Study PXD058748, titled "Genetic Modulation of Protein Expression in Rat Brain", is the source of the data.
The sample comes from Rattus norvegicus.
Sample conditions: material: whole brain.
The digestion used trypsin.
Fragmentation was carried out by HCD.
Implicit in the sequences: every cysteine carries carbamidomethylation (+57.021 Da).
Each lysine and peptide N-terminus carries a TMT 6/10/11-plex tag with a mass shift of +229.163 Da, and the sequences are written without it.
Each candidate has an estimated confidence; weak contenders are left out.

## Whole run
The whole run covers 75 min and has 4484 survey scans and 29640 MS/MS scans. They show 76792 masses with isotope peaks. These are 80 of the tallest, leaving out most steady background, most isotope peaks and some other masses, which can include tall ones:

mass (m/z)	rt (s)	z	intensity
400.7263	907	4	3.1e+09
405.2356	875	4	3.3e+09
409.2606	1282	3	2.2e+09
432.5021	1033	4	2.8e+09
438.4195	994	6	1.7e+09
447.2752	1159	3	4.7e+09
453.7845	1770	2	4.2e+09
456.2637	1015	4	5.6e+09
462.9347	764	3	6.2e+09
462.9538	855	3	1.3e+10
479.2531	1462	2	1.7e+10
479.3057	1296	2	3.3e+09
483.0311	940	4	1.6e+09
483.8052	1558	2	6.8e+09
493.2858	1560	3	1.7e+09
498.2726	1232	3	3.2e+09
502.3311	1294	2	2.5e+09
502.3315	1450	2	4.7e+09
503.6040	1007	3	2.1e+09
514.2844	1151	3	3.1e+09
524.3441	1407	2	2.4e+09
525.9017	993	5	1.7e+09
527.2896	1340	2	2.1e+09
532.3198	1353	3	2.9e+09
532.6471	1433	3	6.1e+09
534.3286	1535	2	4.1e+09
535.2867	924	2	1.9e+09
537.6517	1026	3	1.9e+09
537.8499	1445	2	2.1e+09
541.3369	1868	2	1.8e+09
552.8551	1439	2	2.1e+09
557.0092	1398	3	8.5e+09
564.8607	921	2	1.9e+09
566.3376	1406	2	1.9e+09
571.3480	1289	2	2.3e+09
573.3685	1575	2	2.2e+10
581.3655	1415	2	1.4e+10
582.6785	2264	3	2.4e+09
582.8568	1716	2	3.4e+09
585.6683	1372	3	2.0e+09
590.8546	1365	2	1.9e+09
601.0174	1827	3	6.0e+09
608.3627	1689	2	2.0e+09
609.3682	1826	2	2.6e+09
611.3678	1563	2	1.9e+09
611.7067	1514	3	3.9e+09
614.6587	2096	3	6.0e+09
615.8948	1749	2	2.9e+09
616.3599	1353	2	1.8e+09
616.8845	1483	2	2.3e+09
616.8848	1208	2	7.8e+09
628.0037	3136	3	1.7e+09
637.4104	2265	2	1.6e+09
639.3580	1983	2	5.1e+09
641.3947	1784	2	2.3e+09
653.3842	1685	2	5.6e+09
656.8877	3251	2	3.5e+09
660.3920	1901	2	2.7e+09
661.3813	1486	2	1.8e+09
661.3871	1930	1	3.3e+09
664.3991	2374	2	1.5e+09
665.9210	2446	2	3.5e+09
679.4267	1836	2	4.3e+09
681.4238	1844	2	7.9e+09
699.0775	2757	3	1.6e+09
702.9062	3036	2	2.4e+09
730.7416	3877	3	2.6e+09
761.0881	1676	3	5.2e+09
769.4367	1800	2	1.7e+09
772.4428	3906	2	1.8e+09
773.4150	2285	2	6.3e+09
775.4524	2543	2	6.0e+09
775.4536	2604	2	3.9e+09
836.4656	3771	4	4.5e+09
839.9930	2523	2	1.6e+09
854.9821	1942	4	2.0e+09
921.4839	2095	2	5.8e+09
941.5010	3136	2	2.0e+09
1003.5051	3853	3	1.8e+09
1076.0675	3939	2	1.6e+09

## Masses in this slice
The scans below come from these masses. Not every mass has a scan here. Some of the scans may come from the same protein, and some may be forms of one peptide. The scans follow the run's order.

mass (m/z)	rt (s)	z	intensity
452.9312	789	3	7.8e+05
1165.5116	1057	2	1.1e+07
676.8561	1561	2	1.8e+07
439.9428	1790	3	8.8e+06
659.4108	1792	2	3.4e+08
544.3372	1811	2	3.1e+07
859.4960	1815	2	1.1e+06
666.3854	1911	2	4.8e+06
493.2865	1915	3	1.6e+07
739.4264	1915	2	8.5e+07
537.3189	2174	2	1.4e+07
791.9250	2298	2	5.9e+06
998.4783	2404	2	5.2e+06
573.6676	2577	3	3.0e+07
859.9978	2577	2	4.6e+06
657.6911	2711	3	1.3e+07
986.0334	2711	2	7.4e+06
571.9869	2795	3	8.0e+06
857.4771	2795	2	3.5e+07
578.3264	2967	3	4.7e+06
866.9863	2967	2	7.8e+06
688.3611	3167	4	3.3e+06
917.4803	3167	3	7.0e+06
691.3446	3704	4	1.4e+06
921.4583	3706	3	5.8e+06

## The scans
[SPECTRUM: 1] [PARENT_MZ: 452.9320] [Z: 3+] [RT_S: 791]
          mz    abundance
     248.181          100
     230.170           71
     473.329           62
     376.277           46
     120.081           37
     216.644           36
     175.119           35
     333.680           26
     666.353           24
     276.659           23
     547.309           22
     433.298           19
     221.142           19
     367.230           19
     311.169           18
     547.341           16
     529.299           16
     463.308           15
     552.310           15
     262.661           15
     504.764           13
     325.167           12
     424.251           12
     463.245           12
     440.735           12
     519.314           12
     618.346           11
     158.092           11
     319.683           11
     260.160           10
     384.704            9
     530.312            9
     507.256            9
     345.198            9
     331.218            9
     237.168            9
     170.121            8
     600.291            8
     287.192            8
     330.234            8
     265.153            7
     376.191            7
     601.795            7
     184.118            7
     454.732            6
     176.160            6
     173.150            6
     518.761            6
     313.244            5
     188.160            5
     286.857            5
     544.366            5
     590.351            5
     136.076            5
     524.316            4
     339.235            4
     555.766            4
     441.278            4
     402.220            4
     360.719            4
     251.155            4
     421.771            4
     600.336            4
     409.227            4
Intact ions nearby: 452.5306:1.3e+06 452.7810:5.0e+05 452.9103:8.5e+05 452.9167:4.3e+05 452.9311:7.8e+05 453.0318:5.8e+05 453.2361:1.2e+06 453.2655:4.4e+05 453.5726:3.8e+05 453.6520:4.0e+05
Labelled peaks: 120.081 immonium F, 184.118 b_1^2+, 230.170 cleaved tag, 237.168 y_2^2+, 276.659 b_3^2+, 325.167 b_4-NH3^2+, 333.680 b_4^2+, 339.235 a_1, 367.230 b_1, 376.277 y_1, 424.251 b_2, 473.329 y_2, 524.316 a_3, 544.366 y_3, 552.310 b_3, 666.353 b_4
Top hit: HGQNFAPK
Certainty: 99%
Competing matches: none
From: Cilia- and flagella-associated protein 97 (Cfap97, Q66H34)

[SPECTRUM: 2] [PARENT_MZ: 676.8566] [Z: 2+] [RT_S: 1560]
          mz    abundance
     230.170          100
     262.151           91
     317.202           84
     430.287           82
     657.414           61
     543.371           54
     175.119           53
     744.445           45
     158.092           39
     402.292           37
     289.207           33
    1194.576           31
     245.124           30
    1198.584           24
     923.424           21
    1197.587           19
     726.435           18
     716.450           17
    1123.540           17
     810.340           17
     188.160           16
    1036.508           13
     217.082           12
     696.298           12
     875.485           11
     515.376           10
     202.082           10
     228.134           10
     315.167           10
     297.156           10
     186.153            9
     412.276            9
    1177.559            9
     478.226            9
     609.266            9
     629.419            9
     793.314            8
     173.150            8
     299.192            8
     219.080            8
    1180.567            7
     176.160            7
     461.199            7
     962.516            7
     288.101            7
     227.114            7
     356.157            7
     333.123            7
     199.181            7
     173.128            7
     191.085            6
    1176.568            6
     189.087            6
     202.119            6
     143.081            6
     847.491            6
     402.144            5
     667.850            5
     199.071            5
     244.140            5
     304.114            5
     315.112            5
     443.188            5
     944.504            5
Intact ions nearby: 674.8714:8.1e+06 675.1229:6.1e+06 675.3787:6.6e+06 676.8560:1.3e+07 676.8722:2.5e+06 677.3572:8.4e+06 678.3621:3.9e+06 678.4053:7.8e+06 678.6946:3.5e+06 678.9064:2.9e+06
Labelled peaks: 158.092 y_1-NH3, 175.119 y_1, 189.087 internal SE-CO, 191.085 internal SM-CO, 199.071 internal SE-H2O, 202.082 internal NS, 217.082 internal SE, 219.080 internal SM, 228.134 internal IN, 230.170 cleaved tag, 244.140 y_2-H2O, 245.124 y_2-NH3, 262.151 y_2, 289.207 a_1, 297.156 internal INS-H2O, 304.114 internal SES, 315.112 internal NSM-H2O, 315.167 internal INS, 317.202 b_1, 333.123 internal NSM, 402.292 a_2, 412.276 b_2-H2O, 430.287 b_2, 461.199 y_4-NH3, 478.226 y_4, 515.376 a_3, 543.371 b_3, 609.266 y_5, 629.419 a_4, 657.414 b_4, 667.850 precursor-H2O^2+, 696.298 y_6, 716.450 a_5, 726.435 b_5-H2O, 744.445 b_5, 793.314 y_7-NH3, 810.340 y_7, 847.491 a_6, 875.485 b_6, 923.424 y_8, 944.504 b_7-H2O, 962.516 b_7, 1036.508 y_9
Top hit: SIINSMSESR
Certainty: 99%
Competing matches: none
From: Intraflagellar transport protein 22 homolog (Ift22, Q5FVJ7)

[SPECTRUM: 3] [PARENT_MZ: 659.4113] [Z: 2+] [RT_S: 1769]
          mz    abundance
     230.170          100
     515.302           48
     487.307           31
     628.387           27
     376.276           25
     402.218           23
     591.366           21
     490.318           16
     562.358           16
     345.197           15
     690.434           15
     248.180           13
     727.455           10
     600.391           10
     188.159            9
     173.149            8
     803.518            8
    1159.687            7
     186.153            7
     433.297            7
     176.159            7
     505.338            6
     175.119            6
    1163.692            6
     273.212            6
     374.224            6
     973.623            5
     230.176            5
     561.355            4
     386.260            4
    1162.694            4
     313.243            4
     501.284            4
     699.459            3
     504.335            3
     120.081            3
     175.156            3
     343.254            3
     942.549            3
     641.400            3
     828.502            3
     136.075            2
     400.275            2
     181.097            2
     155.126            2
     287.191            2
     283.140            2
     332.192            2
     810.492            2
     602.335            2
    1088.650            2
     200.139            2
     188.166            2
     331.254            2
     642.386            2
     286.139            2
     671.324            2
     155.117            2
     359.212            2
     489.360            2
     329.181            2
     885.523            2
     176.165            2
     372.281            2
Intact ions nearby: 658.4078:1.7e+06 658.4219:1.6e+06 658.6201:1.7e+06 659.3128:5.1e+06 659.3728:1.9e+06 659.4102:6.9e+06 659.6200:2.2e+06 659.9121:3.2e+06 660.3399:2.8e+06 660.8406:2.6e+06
Labelled peaks: 230.170 cleaved tag, 345.197 b_1, 374.224 a_2, 376.276 y_1, 402.218 b_2, 433.297 y_2, 490.318 y_3, 515.302 b_3, 591.366 y_4, 600.391 a_4, 628.387 b_4, 690.434 y_5, 699.459 a_5, 727.455 b_5, 803.518 y_6, 810.492 b_6-H2O, 828.502 b_6, 885.523 b_7, 942.549 b_8, 973.623 y_8
Top hit: DGLIVTGGK
Certainty: 99%
Competing matches: none
From: EMAP like 6 (Eml6, A0ABK0LRF1)

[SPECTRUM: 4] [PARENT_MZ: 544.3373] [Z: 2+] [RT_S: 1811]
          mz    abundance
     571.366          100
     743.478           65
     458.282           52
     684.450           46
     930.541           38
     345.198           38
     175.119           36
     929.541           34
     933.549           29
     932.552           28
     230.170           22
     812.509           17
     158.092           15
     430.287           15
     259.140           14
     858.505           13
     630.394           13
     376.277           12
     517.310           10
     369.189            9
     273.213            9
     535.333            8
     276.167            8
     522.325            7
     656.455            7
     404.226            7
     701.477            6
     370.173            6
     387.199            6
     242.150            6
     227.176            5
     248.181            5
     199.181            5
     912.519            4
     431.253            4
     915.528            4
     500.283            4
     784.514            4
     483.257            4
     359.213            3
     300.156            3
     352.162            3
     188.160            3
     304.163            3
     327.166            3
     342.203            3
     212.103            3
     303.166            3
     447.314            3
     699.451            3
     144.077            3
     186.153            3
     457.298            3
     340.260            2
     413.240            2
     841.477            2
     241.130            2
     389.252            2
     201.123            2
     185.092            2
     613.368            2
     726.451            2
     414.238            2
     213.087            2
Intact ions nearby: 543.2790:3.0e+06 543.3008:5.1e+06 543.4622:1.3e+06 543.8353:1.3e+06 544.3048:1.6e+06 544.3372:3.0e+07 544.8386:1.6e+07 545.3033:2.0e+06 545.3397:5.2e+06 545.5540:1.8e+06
Labelled peaks: 158.092 y_1-NH3, 175.119 y_1, 199.181 internal LL-CO, 227.176 internal LL, 230.170 cleaved tag, 242.150 internal LQ, 259.140 y_2-NH3, 276.167 y_2, 340.260 internal LLL, 345.198 b_1, 387.199 y_3-NH3, 404.226 y_3, 430.287 a_2, 458.282 b_2, 500.283 y_4-NH3, 517.310 y_4, 535.333 precursor-H2O^2+, 571.366 b_3, 613.368 y_5-NH3, 630.394 y_5, 656.455 a_4, 684.450 b_4, 726.451 y_6-NH3, 743.478 y_6, 784.514 a_5, 812.509 b_5
Top hit: DLLLQTR
Certainty: 98%
Competing matches: none
From: Ryanodine receptor 2 (Ryr2, B0LPN4)

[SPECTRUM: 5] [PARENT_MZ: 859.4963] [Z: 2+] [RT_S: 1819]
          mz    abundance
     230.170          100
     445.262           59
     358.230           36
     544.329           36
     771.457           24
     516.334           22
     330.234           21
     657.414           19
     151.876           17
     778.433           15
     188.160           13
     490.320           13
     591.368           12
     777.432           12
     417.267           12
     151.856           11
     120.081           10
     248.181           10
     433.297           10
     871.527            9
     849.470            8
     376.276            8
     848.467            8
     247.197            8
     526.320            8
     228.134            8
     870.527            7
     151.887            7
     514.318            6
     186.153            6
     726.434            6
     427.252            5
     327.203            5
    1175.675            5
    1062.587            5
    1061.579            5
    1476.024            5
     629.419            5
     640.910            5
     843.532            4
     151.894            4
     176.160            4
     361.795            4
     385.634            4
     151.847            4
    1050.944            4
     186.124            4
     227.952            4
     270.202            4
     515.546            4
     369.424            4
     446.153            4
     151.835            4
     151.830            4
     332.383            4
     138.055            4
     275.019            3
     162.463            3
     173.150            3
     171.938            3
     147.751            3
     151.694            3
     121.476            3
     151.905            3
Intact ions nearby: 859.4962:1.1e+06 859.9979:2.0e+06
Labelled peaks: 228.134 internal LN, 230.170 cleaved tag, 327.203 internal VLN, 330.234 a_1, 358.230 b_1, 376.276 y_1, 417.267 a_2, 427.252 b_2-H2O, 433.297 y_2, 445.262 b_2, 490.320 y_3, 516.334 a_3, 526.320 b_3-H2O, 544.329 b_3, 591.368 y_4, 629.419 a_4, 657.414 b_4, 771.457 b_5, 777.432 y_6, 848.467 y_7, 849.470 y_7 iso1, 870.527 b_6, 1061.579 y_9, 1062.587 y_9 iso1
Top hit: QSVLNVAGETGGK
Certainty: 99%
Competing matches: none
From: Sodium-dependent neutral amino acid transporter SLC6A17 (Slc6a17, P31662)

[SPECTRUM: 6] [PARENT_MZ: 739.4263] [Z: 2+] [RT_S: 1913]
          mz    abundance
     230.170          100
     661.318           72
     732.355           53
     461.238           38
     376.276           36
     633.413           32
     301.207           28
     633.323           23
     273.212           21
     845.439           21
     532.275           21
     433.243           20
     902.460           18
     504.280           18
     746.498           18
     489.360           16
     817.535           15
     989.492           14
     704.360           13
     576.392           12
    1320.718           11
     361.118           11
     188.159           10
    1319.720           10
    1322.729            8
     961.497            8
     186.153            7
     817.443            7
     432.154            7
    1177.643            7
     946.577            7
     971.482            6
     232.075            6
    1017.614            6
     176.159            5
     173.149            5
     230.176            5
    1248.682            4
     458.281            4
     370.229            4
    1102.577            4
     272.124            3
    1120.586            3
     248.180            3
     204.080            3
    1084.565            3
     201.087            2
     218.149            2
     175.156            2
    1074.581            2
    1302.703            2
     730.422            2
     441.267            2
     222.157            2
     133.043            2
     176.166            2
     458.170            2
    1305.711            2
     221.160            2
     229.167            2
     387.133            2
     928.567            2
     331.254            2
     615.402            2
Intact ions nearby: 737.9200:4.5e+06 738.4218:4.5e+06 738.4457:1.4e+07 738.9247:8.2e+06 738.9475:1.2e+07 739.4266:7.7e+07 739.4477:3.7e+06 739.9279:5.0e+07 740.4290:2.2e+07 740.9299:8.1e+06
Labelled peaks: 133.043 immonium C(cam), 201.087 internal AE, 204.080 internal CA-CO, 230.170 cleaved tag, 232.075 internal CA, 272.124 internal AEA, 273.212 a_1, 301.207 b_1, 361.118 internal CAE, 376.276 y_1, 432.154 internal CAEA, 433.243 a_2, 461.238 b_2, 489.360 y_2, 504.280 a_3, 532.275 b_3, 576.392 y_3, 615.402 y_4-H2O, 633.323 a_4, 633.413 y_4, 661.318 b_4, 704.360 a_5, 730.422 precursor-H2O^2+, 732.355 b_5, 746.498 y_5, 817.443 a_6, 817.535 y_6, 845.439 b_6, 902.460 b_7, 928.567 y_7-H2O, 946.577 y_7, 961.497 a_8, 971.482 b_8-H2O, 989.492 b_8, 1017.614 y_8, 1074.581 a_9, 1084.565 b_9-H2O, 1102.577 b_9, 1177.643 y_9
Top hit: ACAEALGSLK
Certainty: 99%
Competing matches: none
From: Mammary tumor virus receptor 2, isoform CRA_a (Znrd2, A6HZ96)

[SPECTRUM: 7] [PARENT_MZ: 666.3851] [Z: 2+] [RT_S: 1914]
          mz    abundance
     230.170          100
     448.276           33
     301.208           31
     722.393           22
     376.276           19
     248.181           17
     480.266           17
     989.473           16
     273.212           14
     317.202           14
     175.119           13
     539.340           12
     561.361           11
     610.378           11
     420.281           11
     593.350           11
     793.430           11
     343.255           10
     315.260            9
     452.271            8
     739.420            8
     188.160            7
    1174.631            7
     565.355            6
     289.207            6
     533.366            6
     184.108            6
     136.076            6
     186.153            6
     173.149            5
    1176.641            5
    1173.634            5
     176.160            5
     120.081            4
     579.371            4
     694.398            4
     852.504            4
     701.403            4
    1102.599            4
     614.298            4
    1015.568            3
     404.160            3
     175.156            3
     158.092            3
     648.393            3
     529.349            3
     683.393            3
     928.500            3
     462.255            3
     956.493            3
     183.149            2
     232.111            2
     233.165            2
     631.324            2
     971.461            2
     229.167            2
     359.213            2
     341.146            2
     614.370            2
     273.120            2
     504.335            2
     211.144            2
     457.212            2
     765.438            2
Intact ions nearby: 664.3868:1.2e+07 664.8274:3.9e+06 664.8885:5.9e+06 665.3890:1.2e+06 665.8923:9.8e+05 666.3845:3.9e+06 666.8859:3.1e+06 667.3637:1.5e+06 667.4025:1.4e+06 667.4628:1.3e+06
Labelled peaks: 136.076 immonium Y, 230.170 cleaved tag, 289.207 a_1, 317.202 b_1, 376.276 y_1, 452.271 a_2, 462.255 b_2-H2O, 480.266 b_2, 539.340 y_2, 565.355 a_3, 593.350 b_3, 610.378 y_3, 694.398 a_4, 722.393 b_4, 739.420 y_4, 765.438 a_5, 793.430 b_5, 852.504 y_5, 928.500 a_6, 956.493 b_6, 1015.568 y_6
Top hit: SYLEAYK
Certainty: 99%
Competing matches: none
From: ethanolamine kinase (Etnk1, A6IMX1)

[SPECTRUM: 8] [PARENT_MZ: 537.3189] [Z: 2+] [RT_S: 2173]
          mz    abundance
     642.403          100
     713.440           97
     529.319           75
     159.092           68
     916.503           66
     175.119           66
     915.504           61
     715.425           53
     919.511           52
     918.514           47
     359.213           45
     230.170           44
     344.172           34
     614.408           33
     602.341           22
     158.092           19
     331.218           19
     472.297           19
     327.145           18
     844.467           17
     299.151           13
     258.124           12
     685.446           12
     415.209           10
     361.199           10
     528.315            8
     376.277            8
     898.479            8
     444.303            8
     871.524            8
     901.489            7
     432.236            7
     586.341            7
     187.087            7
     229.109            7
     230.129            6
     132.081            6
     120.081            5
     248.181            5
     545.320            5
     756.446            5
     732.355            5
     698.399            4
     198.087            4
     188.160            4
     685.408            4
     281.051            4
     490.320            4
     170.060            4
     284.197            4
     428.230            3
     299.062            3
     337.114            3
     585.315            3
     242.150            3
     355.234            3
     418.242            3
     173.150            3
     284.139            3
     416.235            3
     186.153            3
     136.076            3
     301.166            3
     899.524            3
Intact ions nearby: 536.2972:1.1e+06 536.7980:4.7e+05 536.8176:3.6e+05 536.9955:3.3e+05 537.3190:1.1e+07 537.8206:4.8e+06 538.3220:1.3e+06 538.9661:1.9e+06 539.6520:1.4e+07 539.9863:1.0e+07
Labelled peaks: 158.092 y_1-NH3, 159.092 immonium W, 175.119 y_1, 230.129 internal AW-CO, 230.170 cleaved tag, 242.150 internal GLA, 258.124 internal AW, 284.197 internal IGL, 331.218 a_1, 344.172 y_2-NH3, 355.234 internal IGLA, 359.213 b_1, 361.199 y_2, 415.209 y_3-NH3, 428.230 internal GLAW, 432.236 y_3, 444.303 a_2, 472.297 b_2, 528.315 precursor-H2O^2+, 529.319 b_3, 545.320 y_4, 585.315 y_5-NH3, 602.341 y_5, 614.408 a_4, 642.403 b_4, 685.446 a_5, 698.399 y_6-NH3, 713.440 b_5, 715.425 y_6, 871.524 a_6, 899.524 b_6
Top hit: EIGLAWR
Certainty: 99%
Competing matches: none
From: protein-tyrosine-phosphatase (Ptprj, A0A0G2JXZ9)

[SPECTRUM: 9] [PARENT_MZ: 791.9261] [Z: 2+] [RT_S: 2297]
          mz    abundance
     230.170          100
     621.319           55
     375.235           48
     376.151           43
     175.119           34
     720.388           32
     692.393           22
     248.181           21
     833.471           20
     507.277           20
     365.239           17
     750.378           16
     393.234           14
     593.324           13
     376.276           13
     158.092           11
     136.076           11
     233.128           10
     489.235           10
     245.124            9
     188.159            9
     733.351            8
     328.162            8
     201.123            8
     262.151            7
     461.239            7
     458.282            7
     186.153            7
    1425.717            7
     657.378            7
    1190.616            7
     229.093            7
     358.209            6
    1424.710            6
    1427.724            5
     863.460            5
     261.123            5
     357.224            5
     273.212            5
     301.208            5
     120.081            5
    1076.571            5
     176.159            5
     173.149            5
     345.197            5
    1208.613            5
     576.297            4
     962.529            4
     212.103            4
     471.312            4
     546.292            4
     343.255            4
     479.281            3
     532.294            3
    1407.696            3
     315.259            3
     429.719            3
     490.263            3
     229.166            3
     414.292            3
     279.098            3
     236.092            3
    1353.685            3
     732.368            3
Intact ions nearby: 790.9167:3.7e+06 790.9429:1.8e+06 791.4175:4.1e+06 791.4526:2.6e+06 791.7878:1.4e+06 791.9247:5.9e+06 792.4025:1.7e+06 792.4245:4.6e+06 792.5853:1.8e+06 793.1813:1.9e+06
Labelled peaks: 136.076 immonium Y, 158.092 y_1-NH3, 175.119 y_1, 201.123 internal IS, 229.093 internal NN, 230.170 cleaved tag, 233.128 internal PY-CO, 245.124 y_2-NH3, 261.123 internal PY, 262.151 y_2, 279.098 internal YD, 328.162 internal NNV, 357.224 y_3-H2O, 358.209 y_3-NH3, 365.239 a_1, 375.235 y_3, 376.151 internal PYD, 393.234 b_1, 479.281 a_2, 489.235 internal LPYD, 490.263 y_4, 507.277 b_2, 593.324 a_3, 621.319 b_3, 692.393 a_4, 720.388 b_4, 732.368 y_6-H2O, 733.351 y_6-NH3, 750.378 y_6, 833.471 b_5, 863.460 y_7, 962.529 y_8, 1076.571 y_9, 1190.616 y_10, 1208.613 b_8
Top hit: YNNVLPYDISR
Certainty: 99%
Competing matches: none
From: protein-tyrosine-phosphatase (Ptprj, A0A0G2JXZ9)

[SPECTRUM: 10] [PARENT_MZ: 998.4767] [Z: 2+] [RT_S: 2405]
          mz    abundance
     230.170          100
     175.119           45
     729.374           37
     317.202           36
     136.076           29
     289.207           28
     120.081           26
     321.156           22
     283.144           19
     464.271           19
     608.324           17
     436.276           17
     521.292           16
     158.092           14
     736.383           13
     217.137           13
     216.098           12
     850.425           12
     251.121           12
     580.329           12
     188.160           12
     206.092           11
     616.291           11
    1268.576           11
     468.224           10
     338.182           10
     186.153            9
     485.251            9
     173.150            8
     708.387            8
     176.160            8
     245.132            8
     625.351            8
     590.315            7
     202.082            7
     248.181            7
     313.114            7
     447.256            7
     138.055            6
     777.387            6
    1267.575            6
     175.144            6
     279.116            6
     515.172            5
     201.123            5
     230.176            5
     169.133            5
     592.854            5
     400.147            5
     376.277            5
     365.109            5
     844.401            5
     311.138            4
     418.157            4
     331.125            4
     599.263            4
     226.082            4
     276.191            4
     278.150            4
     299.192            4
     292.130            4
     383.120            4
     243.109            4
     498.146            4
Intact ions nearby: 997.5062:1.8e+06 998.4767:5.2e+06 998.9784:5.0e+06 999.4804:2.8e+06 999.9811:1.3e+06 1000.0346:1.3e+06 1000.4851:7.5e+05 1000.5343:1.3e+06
Labelled peaks: 120.081 immonium F, 136.076 immonium Y, 158.092 y_1-NH3, 175.119 y_1, 202.082 internal NS, 216.098 internal SQ, 217.137 internal IM-CO, 230.170 cleaved tag, 243.109 internal QN, 245.132 internal IM, 251.121 internal MF-CO, 279.116 internal MF, 283.144 internal FY-CO, 289.207 a_1, 292.130 internal FGS, 311.138 internal FY, 313.114 internal NTD-H2O, 317.202 b_1, 321.156 y_2-NH3, 331.125 internal NTD, 338.182 y_2, 418.157 internal SNTD, 436.276 a_2, 464.271 b_2, 468.224 y_3-NH3, 485.251 y_3, 521.292 b_3, 580.329 a_4, 590.315 b_4-H2O, 599.263 y_4-NH3, 608.324 b_4, 616.291 y_4, 708.387 a_5, 729.374 y_5, 736.383 b_5, 844.401 y_6, 850.425 b_6, 1267.575 b_10
Top hit: SFGSQNSNTDIMFYR
Certainty: 99%
Competing matches: none
From: Ryanodine receptor 2 (Ryr2, B0LPN4)

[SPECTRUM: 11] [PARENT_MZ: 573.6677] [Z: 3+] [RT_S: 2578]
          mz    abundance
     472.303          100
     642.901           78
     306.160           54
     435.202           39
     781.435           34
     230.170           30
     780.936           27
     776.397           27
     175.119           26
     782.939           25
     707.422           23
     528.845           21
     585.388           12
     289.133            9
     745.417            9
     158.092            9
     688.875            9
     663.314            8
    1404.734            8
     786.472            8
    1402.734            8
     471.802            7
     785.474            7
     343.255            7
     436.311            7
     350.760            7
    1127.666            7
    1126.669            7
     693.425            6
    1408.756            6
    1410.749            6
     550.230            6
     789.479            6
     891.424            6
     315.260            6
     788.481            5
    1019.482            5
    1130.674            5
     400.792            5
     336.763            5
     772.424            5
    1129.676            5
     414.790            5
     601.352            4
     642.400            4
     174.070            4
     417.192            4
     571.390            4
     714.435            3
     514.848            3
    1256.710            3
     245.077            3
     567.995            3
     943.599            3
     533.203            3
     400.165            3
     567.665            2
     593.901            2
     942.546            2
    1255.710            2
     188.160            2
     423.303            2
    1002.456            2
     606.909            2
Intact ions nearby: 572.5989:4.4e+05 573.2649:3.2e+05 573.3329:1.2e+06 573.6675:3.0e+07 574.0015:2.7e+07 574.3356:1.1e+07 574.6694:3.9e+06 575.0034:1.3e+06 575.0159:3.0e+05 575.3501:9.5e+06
Labelled peaks: 158.092 y_1-NH3, 175.119 y_1, 230.170 cleaved tag, 245.077 internal DE, 289.133 y_2-NH3, 306.160 y_2, 315.260 a_1, 343.255 b_1, 350.760 b_2^2+, 414.790 b_3^2+, 417.192 y_3-H2O, 435.202 y_3, 472.303 b_4^2+, 528.845 b_5^2+, 533.203 y_4-NH3, 550.230 y_4, 567.665 precursor-H2O^3+, 567.995 precursor-NH3^3+, 585.388 b_6^2+, 601.352 internal KQD, 642.901 b_7^2+, 663.314 y_5, 688.875 y_9^2+, 707.422 b_8^2+, 714.435 internal KQDI, 776.397 y_6, 891.424 y_7, 943.599 b_4, 1002.456 y_8-NH3, 1019.482 y_8
Top hit: LKQDILDEMR
Certainty: 99%
Competing matches: none
From: ENAH, actin regulator (Enah, A0A8I6GMP8)

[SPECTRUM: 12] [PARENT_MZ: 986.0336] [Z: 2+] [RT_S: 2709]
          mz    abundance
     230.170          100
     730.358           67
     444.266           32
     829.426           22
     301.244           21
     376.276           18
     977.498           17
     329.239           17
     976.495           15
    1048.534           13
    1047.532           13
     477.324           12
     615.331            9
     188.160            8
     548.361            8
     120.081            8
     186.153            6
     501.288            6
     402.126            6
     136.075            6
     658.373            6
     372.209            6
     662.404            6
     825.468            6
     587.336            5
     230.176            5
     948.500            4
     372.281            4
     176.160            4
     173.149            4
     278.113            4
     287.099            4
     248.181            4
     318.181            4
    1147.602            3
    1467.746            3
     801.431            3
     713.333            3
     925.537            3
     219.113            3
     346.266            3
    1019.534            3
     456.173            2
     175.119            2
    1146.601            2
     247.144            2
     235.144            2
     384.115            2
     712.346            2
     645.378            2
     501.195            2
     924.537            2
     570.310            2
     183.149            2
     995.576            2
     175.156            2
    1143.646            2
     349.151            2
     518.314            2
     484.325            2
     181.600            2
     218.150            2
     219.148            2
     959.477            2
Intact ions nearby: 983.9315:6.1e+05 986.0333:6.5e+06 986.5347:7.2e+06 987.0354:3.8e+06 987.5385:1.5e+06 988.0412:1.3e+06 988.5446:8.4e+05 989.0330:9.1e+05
Labelled peaks: 120.081 immonium F, 136.075 immonium Y, 219.113 internal FA, 219.148 internal VF-CO, 230.170 cleaved tag, 247.144 internal VF, 278.113 internal YN, 287.099 internal DGN, 301.244 a_1, 318.181 internal VFA, 329.239 b_1, 349.151 internal YNA, 376.276 y_1, 402.126 internal DGND, 444.266 b_2, 477.324 y_2, 501.288 b_3, 548.361 y_3, 587.336 a_4, 615.331 b_4, 645.378 y_4-NH3, 662.404 y_4, 712.346 b_5-H2O, 713.333 b_5-NH3, 730.358 b_5, 801.431 a_6, 825.468 y_5, 829.426 b_6, 924.537 y_6, 948.500 a_7, 959.477 b_7-NH3, 976.495 b_7, 977.498 b_7 iso1, 995.576 y_7, 1019.534 a_8, 1047.532 b_8, 1048.534 b_8 iso1, 1146.601 b_9
Top hit: VDGNDVFAVYNATK
Certainty: 99%
Competing matches: none
From: 2-oxoisovalerate dehydrogenase subunit alpha, mitochondrial (Bckdha, P11960)

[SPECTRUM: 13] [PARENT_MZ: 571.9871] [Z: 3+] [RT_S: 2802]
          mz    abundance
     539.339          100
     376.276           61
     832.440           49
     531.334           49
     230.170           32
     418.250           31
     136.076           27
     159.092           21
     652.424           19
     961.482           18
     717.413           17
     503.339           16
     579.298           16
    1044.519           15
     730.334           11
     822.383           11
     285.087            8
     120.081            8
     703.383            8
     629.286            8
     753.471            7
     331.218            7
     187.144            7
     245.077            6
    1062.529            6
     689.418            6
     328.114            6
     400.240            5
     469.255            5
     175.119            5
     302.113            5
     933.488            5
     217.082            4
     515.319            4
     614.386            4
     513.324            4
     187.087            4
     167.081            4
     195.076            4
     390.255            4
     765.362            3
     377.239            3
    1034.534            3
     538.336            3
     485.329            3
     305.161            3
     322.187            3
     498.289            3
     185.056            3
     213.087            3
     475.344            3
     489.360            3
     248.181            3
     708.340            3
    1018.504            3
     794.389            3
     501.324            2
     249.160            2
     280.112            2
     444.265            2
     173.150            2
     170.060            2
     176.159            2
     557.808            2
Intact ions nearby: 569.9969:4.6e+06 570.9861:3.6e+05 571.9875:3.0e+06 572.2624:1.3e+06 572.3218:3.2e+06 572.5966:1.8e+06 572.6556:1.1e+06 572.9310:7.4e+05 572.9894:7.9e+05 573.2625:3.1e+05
Labelled peaks: 136.076 immonium Y, 159.092 immonium W, 217.082 internal DE-CO, 230.170 cleaved tag, 245.077 internal DE, 302.113 internal WD, 331.218 b_1, 376.276 y_1, 377.239 y_4^2+, 390.255 a_2, 400.240 b_2-H2O, 418.250 b_2, 503.339 a_3, 513.324 b_3-H2O, 531.334 b_3, 539.339 y_2, 652.424 y_3, 689.418 a_4, 717.413 b_4, 753.471 y_4, 832.440 b_5, 933.488 a_6, 961.482 b_6, 1034.534 a_7, 1044.519 b_7-H2O, 1062.529 b_7
Top hit: TSIWDETLYK
Certainty: 99%
Competing matches: none
From: Ras-related GTP-binding protein A (Rraga, Q63486) (or a close relative)

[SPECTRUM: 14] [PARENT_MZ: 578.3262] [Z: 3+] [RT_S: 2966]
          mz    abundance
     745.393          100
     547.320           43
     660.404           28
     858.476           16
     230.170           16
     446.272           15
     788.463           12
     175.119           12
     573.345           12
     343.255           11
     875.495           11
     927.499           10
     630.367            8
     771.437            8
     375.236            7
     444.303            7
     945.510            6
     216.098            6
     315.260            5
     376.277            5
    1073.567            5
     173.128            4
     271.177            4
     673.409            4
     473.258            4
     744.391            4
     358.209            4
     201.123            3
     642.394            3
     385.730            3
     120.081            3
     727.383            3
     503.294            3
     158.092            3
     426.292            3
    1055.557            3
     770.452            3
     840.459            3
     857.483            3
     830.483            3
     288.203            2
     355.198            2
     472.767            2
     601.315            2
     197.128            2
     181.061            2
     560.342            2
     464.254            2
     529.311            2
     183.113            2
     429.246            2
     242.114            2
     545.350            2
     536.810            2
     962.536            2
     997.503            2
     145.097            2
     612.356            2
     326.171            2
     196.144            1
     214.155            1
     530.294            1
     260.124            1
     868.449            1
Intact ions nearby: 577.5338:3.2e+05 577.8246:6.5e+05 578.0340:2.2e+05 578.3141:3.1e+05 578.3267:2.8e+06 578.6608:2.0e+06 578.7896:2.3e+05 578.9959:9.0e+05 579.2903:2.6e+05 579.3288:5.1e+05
Labelled peaks: 158.092 y_1-NH3, 173.128 internal LS-CO, 175.119 y_1, 183.113 internal LS-H2O, 201.123 internal LS, 216.098 internal SQ, 230.170 cleaved tag, 242.114 internal TAS-H2O, 260.124 internal TAS, 271.177 y_2-NH3, 288.203 y_2, 315.260 a_1, 343.255 b_1, 358.209 y_3-NH3, 375.236 y_3, 385.730 y_7-H2O^2+, 426.292 b_2-H2O, 429.246 y_4-NH3, 444.303 b_2, 446.272 y_4, 529.311 y_5-H2O, 530.294 y_5-NH3, 545.350 a_3, 547.320 y_5, 573.345 b_3, 612.356 b_4-H2O, 630.367 b_4, 642.394 y_6-H2O, 660.404 y_6, 727.383 b_5-H2O, 745.393 b_5, 770.452 y_7-H2O, 771.437 y_7-NH3, 788.463 y_7, 830.483 a_6, 840.459 b_6-H2O, 857.483 y_8-H2O, 858.476 b_6, 875.495 y_8, 927.499 b_7-H2O, 945.510 b_7, 1055.557 b_8-H2O, 1073.567 b_8
Top hit: ITEGDLSQLTASIR
Certainty: 99%
Competing matches: none
From: Filamin-C (Flnc, D3ZHA0)

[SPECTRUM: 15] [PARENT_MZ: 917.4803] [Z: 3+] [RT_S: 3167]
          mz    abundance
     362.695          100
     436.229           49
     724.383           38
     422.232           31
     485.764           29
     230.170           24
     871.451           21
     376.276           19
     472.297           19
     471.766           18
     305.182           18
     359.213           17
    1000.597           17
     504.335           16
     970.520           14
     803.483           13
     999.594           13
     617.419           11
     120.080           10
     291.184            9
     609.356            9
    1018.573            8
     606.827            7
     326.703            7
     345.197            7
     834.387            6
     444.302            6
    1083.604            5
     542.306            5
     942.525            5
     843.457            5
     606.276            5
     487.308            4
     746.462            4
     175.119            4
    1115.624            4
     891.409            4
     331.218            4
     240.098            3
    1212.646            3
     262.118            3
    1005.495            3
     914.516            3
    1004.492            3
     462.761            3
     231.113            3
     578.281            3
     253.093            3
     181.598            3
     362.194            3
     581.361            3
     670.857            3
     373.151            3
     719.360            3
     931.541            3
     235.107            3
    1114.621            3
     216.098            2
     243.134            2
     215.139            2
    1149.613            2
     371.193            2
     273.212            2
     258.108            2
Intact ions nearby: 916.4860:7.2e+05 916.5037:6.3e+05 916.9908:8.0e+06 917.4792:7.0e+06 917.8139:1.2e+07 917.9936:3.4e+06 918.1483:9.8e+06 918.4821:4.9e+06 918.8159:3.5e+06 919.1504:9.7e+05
Labelled peaks: 120.080 immonium F, 215.139 internal LE-CO, 216.098 internal SQ, 230.170 cleaved tag, 240.098 internal EQ-H2O, 243.134 internal LE, 253.093 internal HD, 258.108 internal EQ, 262.118 internal FN, 305.182 b_3^2+, 331.218 a_1, 359.213 b_1, 362.695 b_4^2+, 371.193 internal LEQ, 376.276 y_1, 436.229 b_5^2+, 444.302 a_2, 472.297 b_2, 485.764 b_6^2+, 487.308 y_2-NH3, 504.335 y_2, 542.306 b_7^2+, 581.361 a_3, 606.827 b_8^2+, 609.356 b_3, 617.419 y_3, 670.857 b_9^2+, 724.383 b_4, 746.462 y_4, 803.483 y_5, 843.457 a_5, 871.451 b_5, 914.516 y_6-NH3, 931.541 y_6, 942.525 a_6, 970.520 b_6, 1018.573 y_7, 1083.604 b_7, 1149.613 y_8, 1212.646 b_8
Top hit: EIHDFVLEQFNMSQGELQK
Certainty: 99%
Competing matches: none
From: Phosphatidylinositol 4-kinase alpha (Pi4ka, O08662)

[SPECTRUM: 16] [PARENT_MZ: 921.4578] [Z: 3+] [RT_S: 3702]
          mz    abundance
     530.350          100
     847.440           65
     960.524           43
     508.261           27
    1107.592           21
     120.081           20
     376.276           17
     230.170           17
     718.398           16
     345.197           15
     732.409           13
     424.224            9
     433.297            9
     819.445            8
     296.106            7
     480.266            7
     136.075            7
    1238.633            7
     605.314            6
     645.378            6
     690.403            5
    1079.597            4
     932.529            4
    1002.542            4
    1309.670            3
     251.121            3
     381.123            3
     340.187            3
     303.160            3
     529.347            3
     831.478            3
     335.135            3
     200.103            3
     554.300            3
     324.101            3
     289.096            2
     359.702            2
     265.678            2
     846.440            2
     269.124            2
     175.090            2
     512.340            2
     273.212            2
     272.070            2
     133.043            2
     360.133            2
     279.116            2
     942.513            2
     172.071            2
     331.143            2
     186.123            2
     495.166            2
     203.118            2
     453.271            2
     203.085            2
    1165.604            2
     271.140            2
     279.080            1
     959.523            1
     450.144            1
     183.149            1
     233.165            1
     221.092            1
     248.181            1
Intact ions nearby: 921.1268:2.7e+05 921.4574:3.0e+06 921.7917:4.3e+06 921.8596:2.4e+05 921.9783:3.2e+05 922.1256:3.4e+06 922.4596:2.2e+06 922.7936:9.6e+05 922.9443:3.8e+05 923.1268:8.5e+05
Labelled peaks: 120.081 immonium F, 133.043 immonium C(cam), 136.075 immonium Y, 172.071 internal GN, 175.090 internal MA-CO, 200.103 internal AQ, 203.085 internal MA, 221.092 internal YG, 230.170 cleaved tag, 251.121 internal FM-CO, 265.678 y_3^2+, 271.140 internal GNV, 279.116 internal FM, 289.096 internal QC, 296.106 internal CY-CO, 324.101 internal CY, 331.143 internal MAQ, 335.135 internal YGN, 340.187 internal PLE, 345.197 b_1, 360.133 internal AQC, 376.276 y_1, 381.123 internal CYG, 433.297 y_2, 453.271 internal PLEL, 480.266 a_2, 495.166 internal CYGN, 508.261 b_2, 512.340 y_3-H2O, 530.350 y_3, 605.314 b_3, 645.378 y_4, 690.403 a_4, 718.398 b_4, 732.409 y_5, 819.445 a_5, 831.478 y_6, 847.440 b_5, 932.529 a_6, 942.513 b_6-H2O, 960.524 b_6, 1002.542 y_8, 1079.597 a_7, 1107.592 b_7, 1165.604 y_9, 1238.633 b_8, 1309.670 b_9
Top hit: DYPLELFMAQCYGNVSDPGK
Certainty: 99%
Competing matches: none
From: 2-oxoisovalerate dehydrogenase subunit alpha, mitochondrial (Bckdha, P11960)

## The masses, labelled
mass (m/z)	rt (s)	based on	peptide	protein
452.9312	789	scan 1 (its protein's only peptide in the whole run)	HGQNFAPK	Cfap97 (rests on one peptide)
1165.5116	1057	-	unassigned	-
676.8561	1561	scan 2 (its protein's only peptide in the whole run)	SIINSMSESR	Ift22 (rests on one peptide)
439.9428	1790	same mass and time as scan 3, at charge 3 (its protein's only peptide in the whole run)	DGLIVTGGK	Eml6 (rests on one peptide)
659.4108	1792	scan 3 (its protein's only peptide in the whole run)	DGLIVTGGK	Eml6 (rests on one peptide)
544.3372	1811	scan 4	DLLLQTR	Ryr2
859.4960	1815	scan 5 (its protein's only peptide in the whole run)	QSVLNVAGETGGK	Slc6a17 (rests on one peptide)
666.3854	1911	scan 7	SYLEAYK	Etnk1
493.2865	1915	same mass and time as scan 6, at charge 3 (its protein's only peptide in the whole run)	ACAEALGSLK	Znrd2 (rests on one peptide)
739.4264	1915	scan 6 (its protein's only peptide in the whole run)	ACAEALGSLK	Znrd2 (rests on one peptide)
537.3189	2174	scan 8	EIGLAWR	Ptprj
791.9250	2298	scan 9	YNNVLPYDISR	Ptprj
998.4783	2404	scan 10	SFGSQNSNTDIMFYR	Ryr2
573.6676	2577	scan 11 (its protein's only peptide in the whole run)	LKQDILDEMR	Enah (rests on one peptide)
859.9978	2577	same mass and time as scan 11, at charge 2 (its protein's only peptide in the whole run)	LKQDILDEMR	Enah (rests on one peptide)
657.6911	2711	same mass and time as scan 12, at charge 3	VDGNDVFAVYNATK	Bckdha
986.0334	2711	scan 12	VDGNDVFAVYNATK	Bckdha
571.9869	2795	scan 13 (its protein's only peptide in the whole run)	TSIWDETLYK	Rraga (or a close relative) (rests on one peptide)
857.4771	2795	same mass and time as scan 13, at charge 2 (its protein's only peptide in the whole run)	TSIWDETLYK	Rraga (or a close relative) (rests on one peptide)
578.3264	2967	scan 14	ITEGDLSQLTASIR	Flnc
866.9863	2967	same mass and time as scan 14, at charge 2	ITEGDLSQLTASIR	Flnc
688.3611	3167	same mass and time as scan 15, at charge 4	EIHDFVLEQFNMSQGELQK	Pi4ka
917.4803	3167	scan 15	EIHDFVLEQFNMSQGELQK	Pi4ka
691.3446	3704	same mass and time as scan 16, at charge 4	DYPLELFMAQCYGNVSDPGK	Bckdha
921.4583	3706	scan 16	DYPLELFMAQCYGNVSDPGK	Bckdha

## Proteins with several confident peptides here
- Scans 4 and 10: 2 peptides of Ryanodine receptor 2 (Ryr2, B0LPN4). These scans cover residues 634-640 and 1282-1296 of its 4955 residues.
- Scans 8 and 9: 2 peptides of protein-tyrosine-phosphatase (Ptprj, A0A0G2JXZ9). These scans cover residues 486-492 and 1087-1097 of its 1353 residues.
- Scans 12 and 16: 2 peptides of 2-oxoisovalerate dehydrogenase subunit alpha, mitochondrial (Bckdha, P11960). These scans cover residues 164-183 and 294-307 of its 441 residues.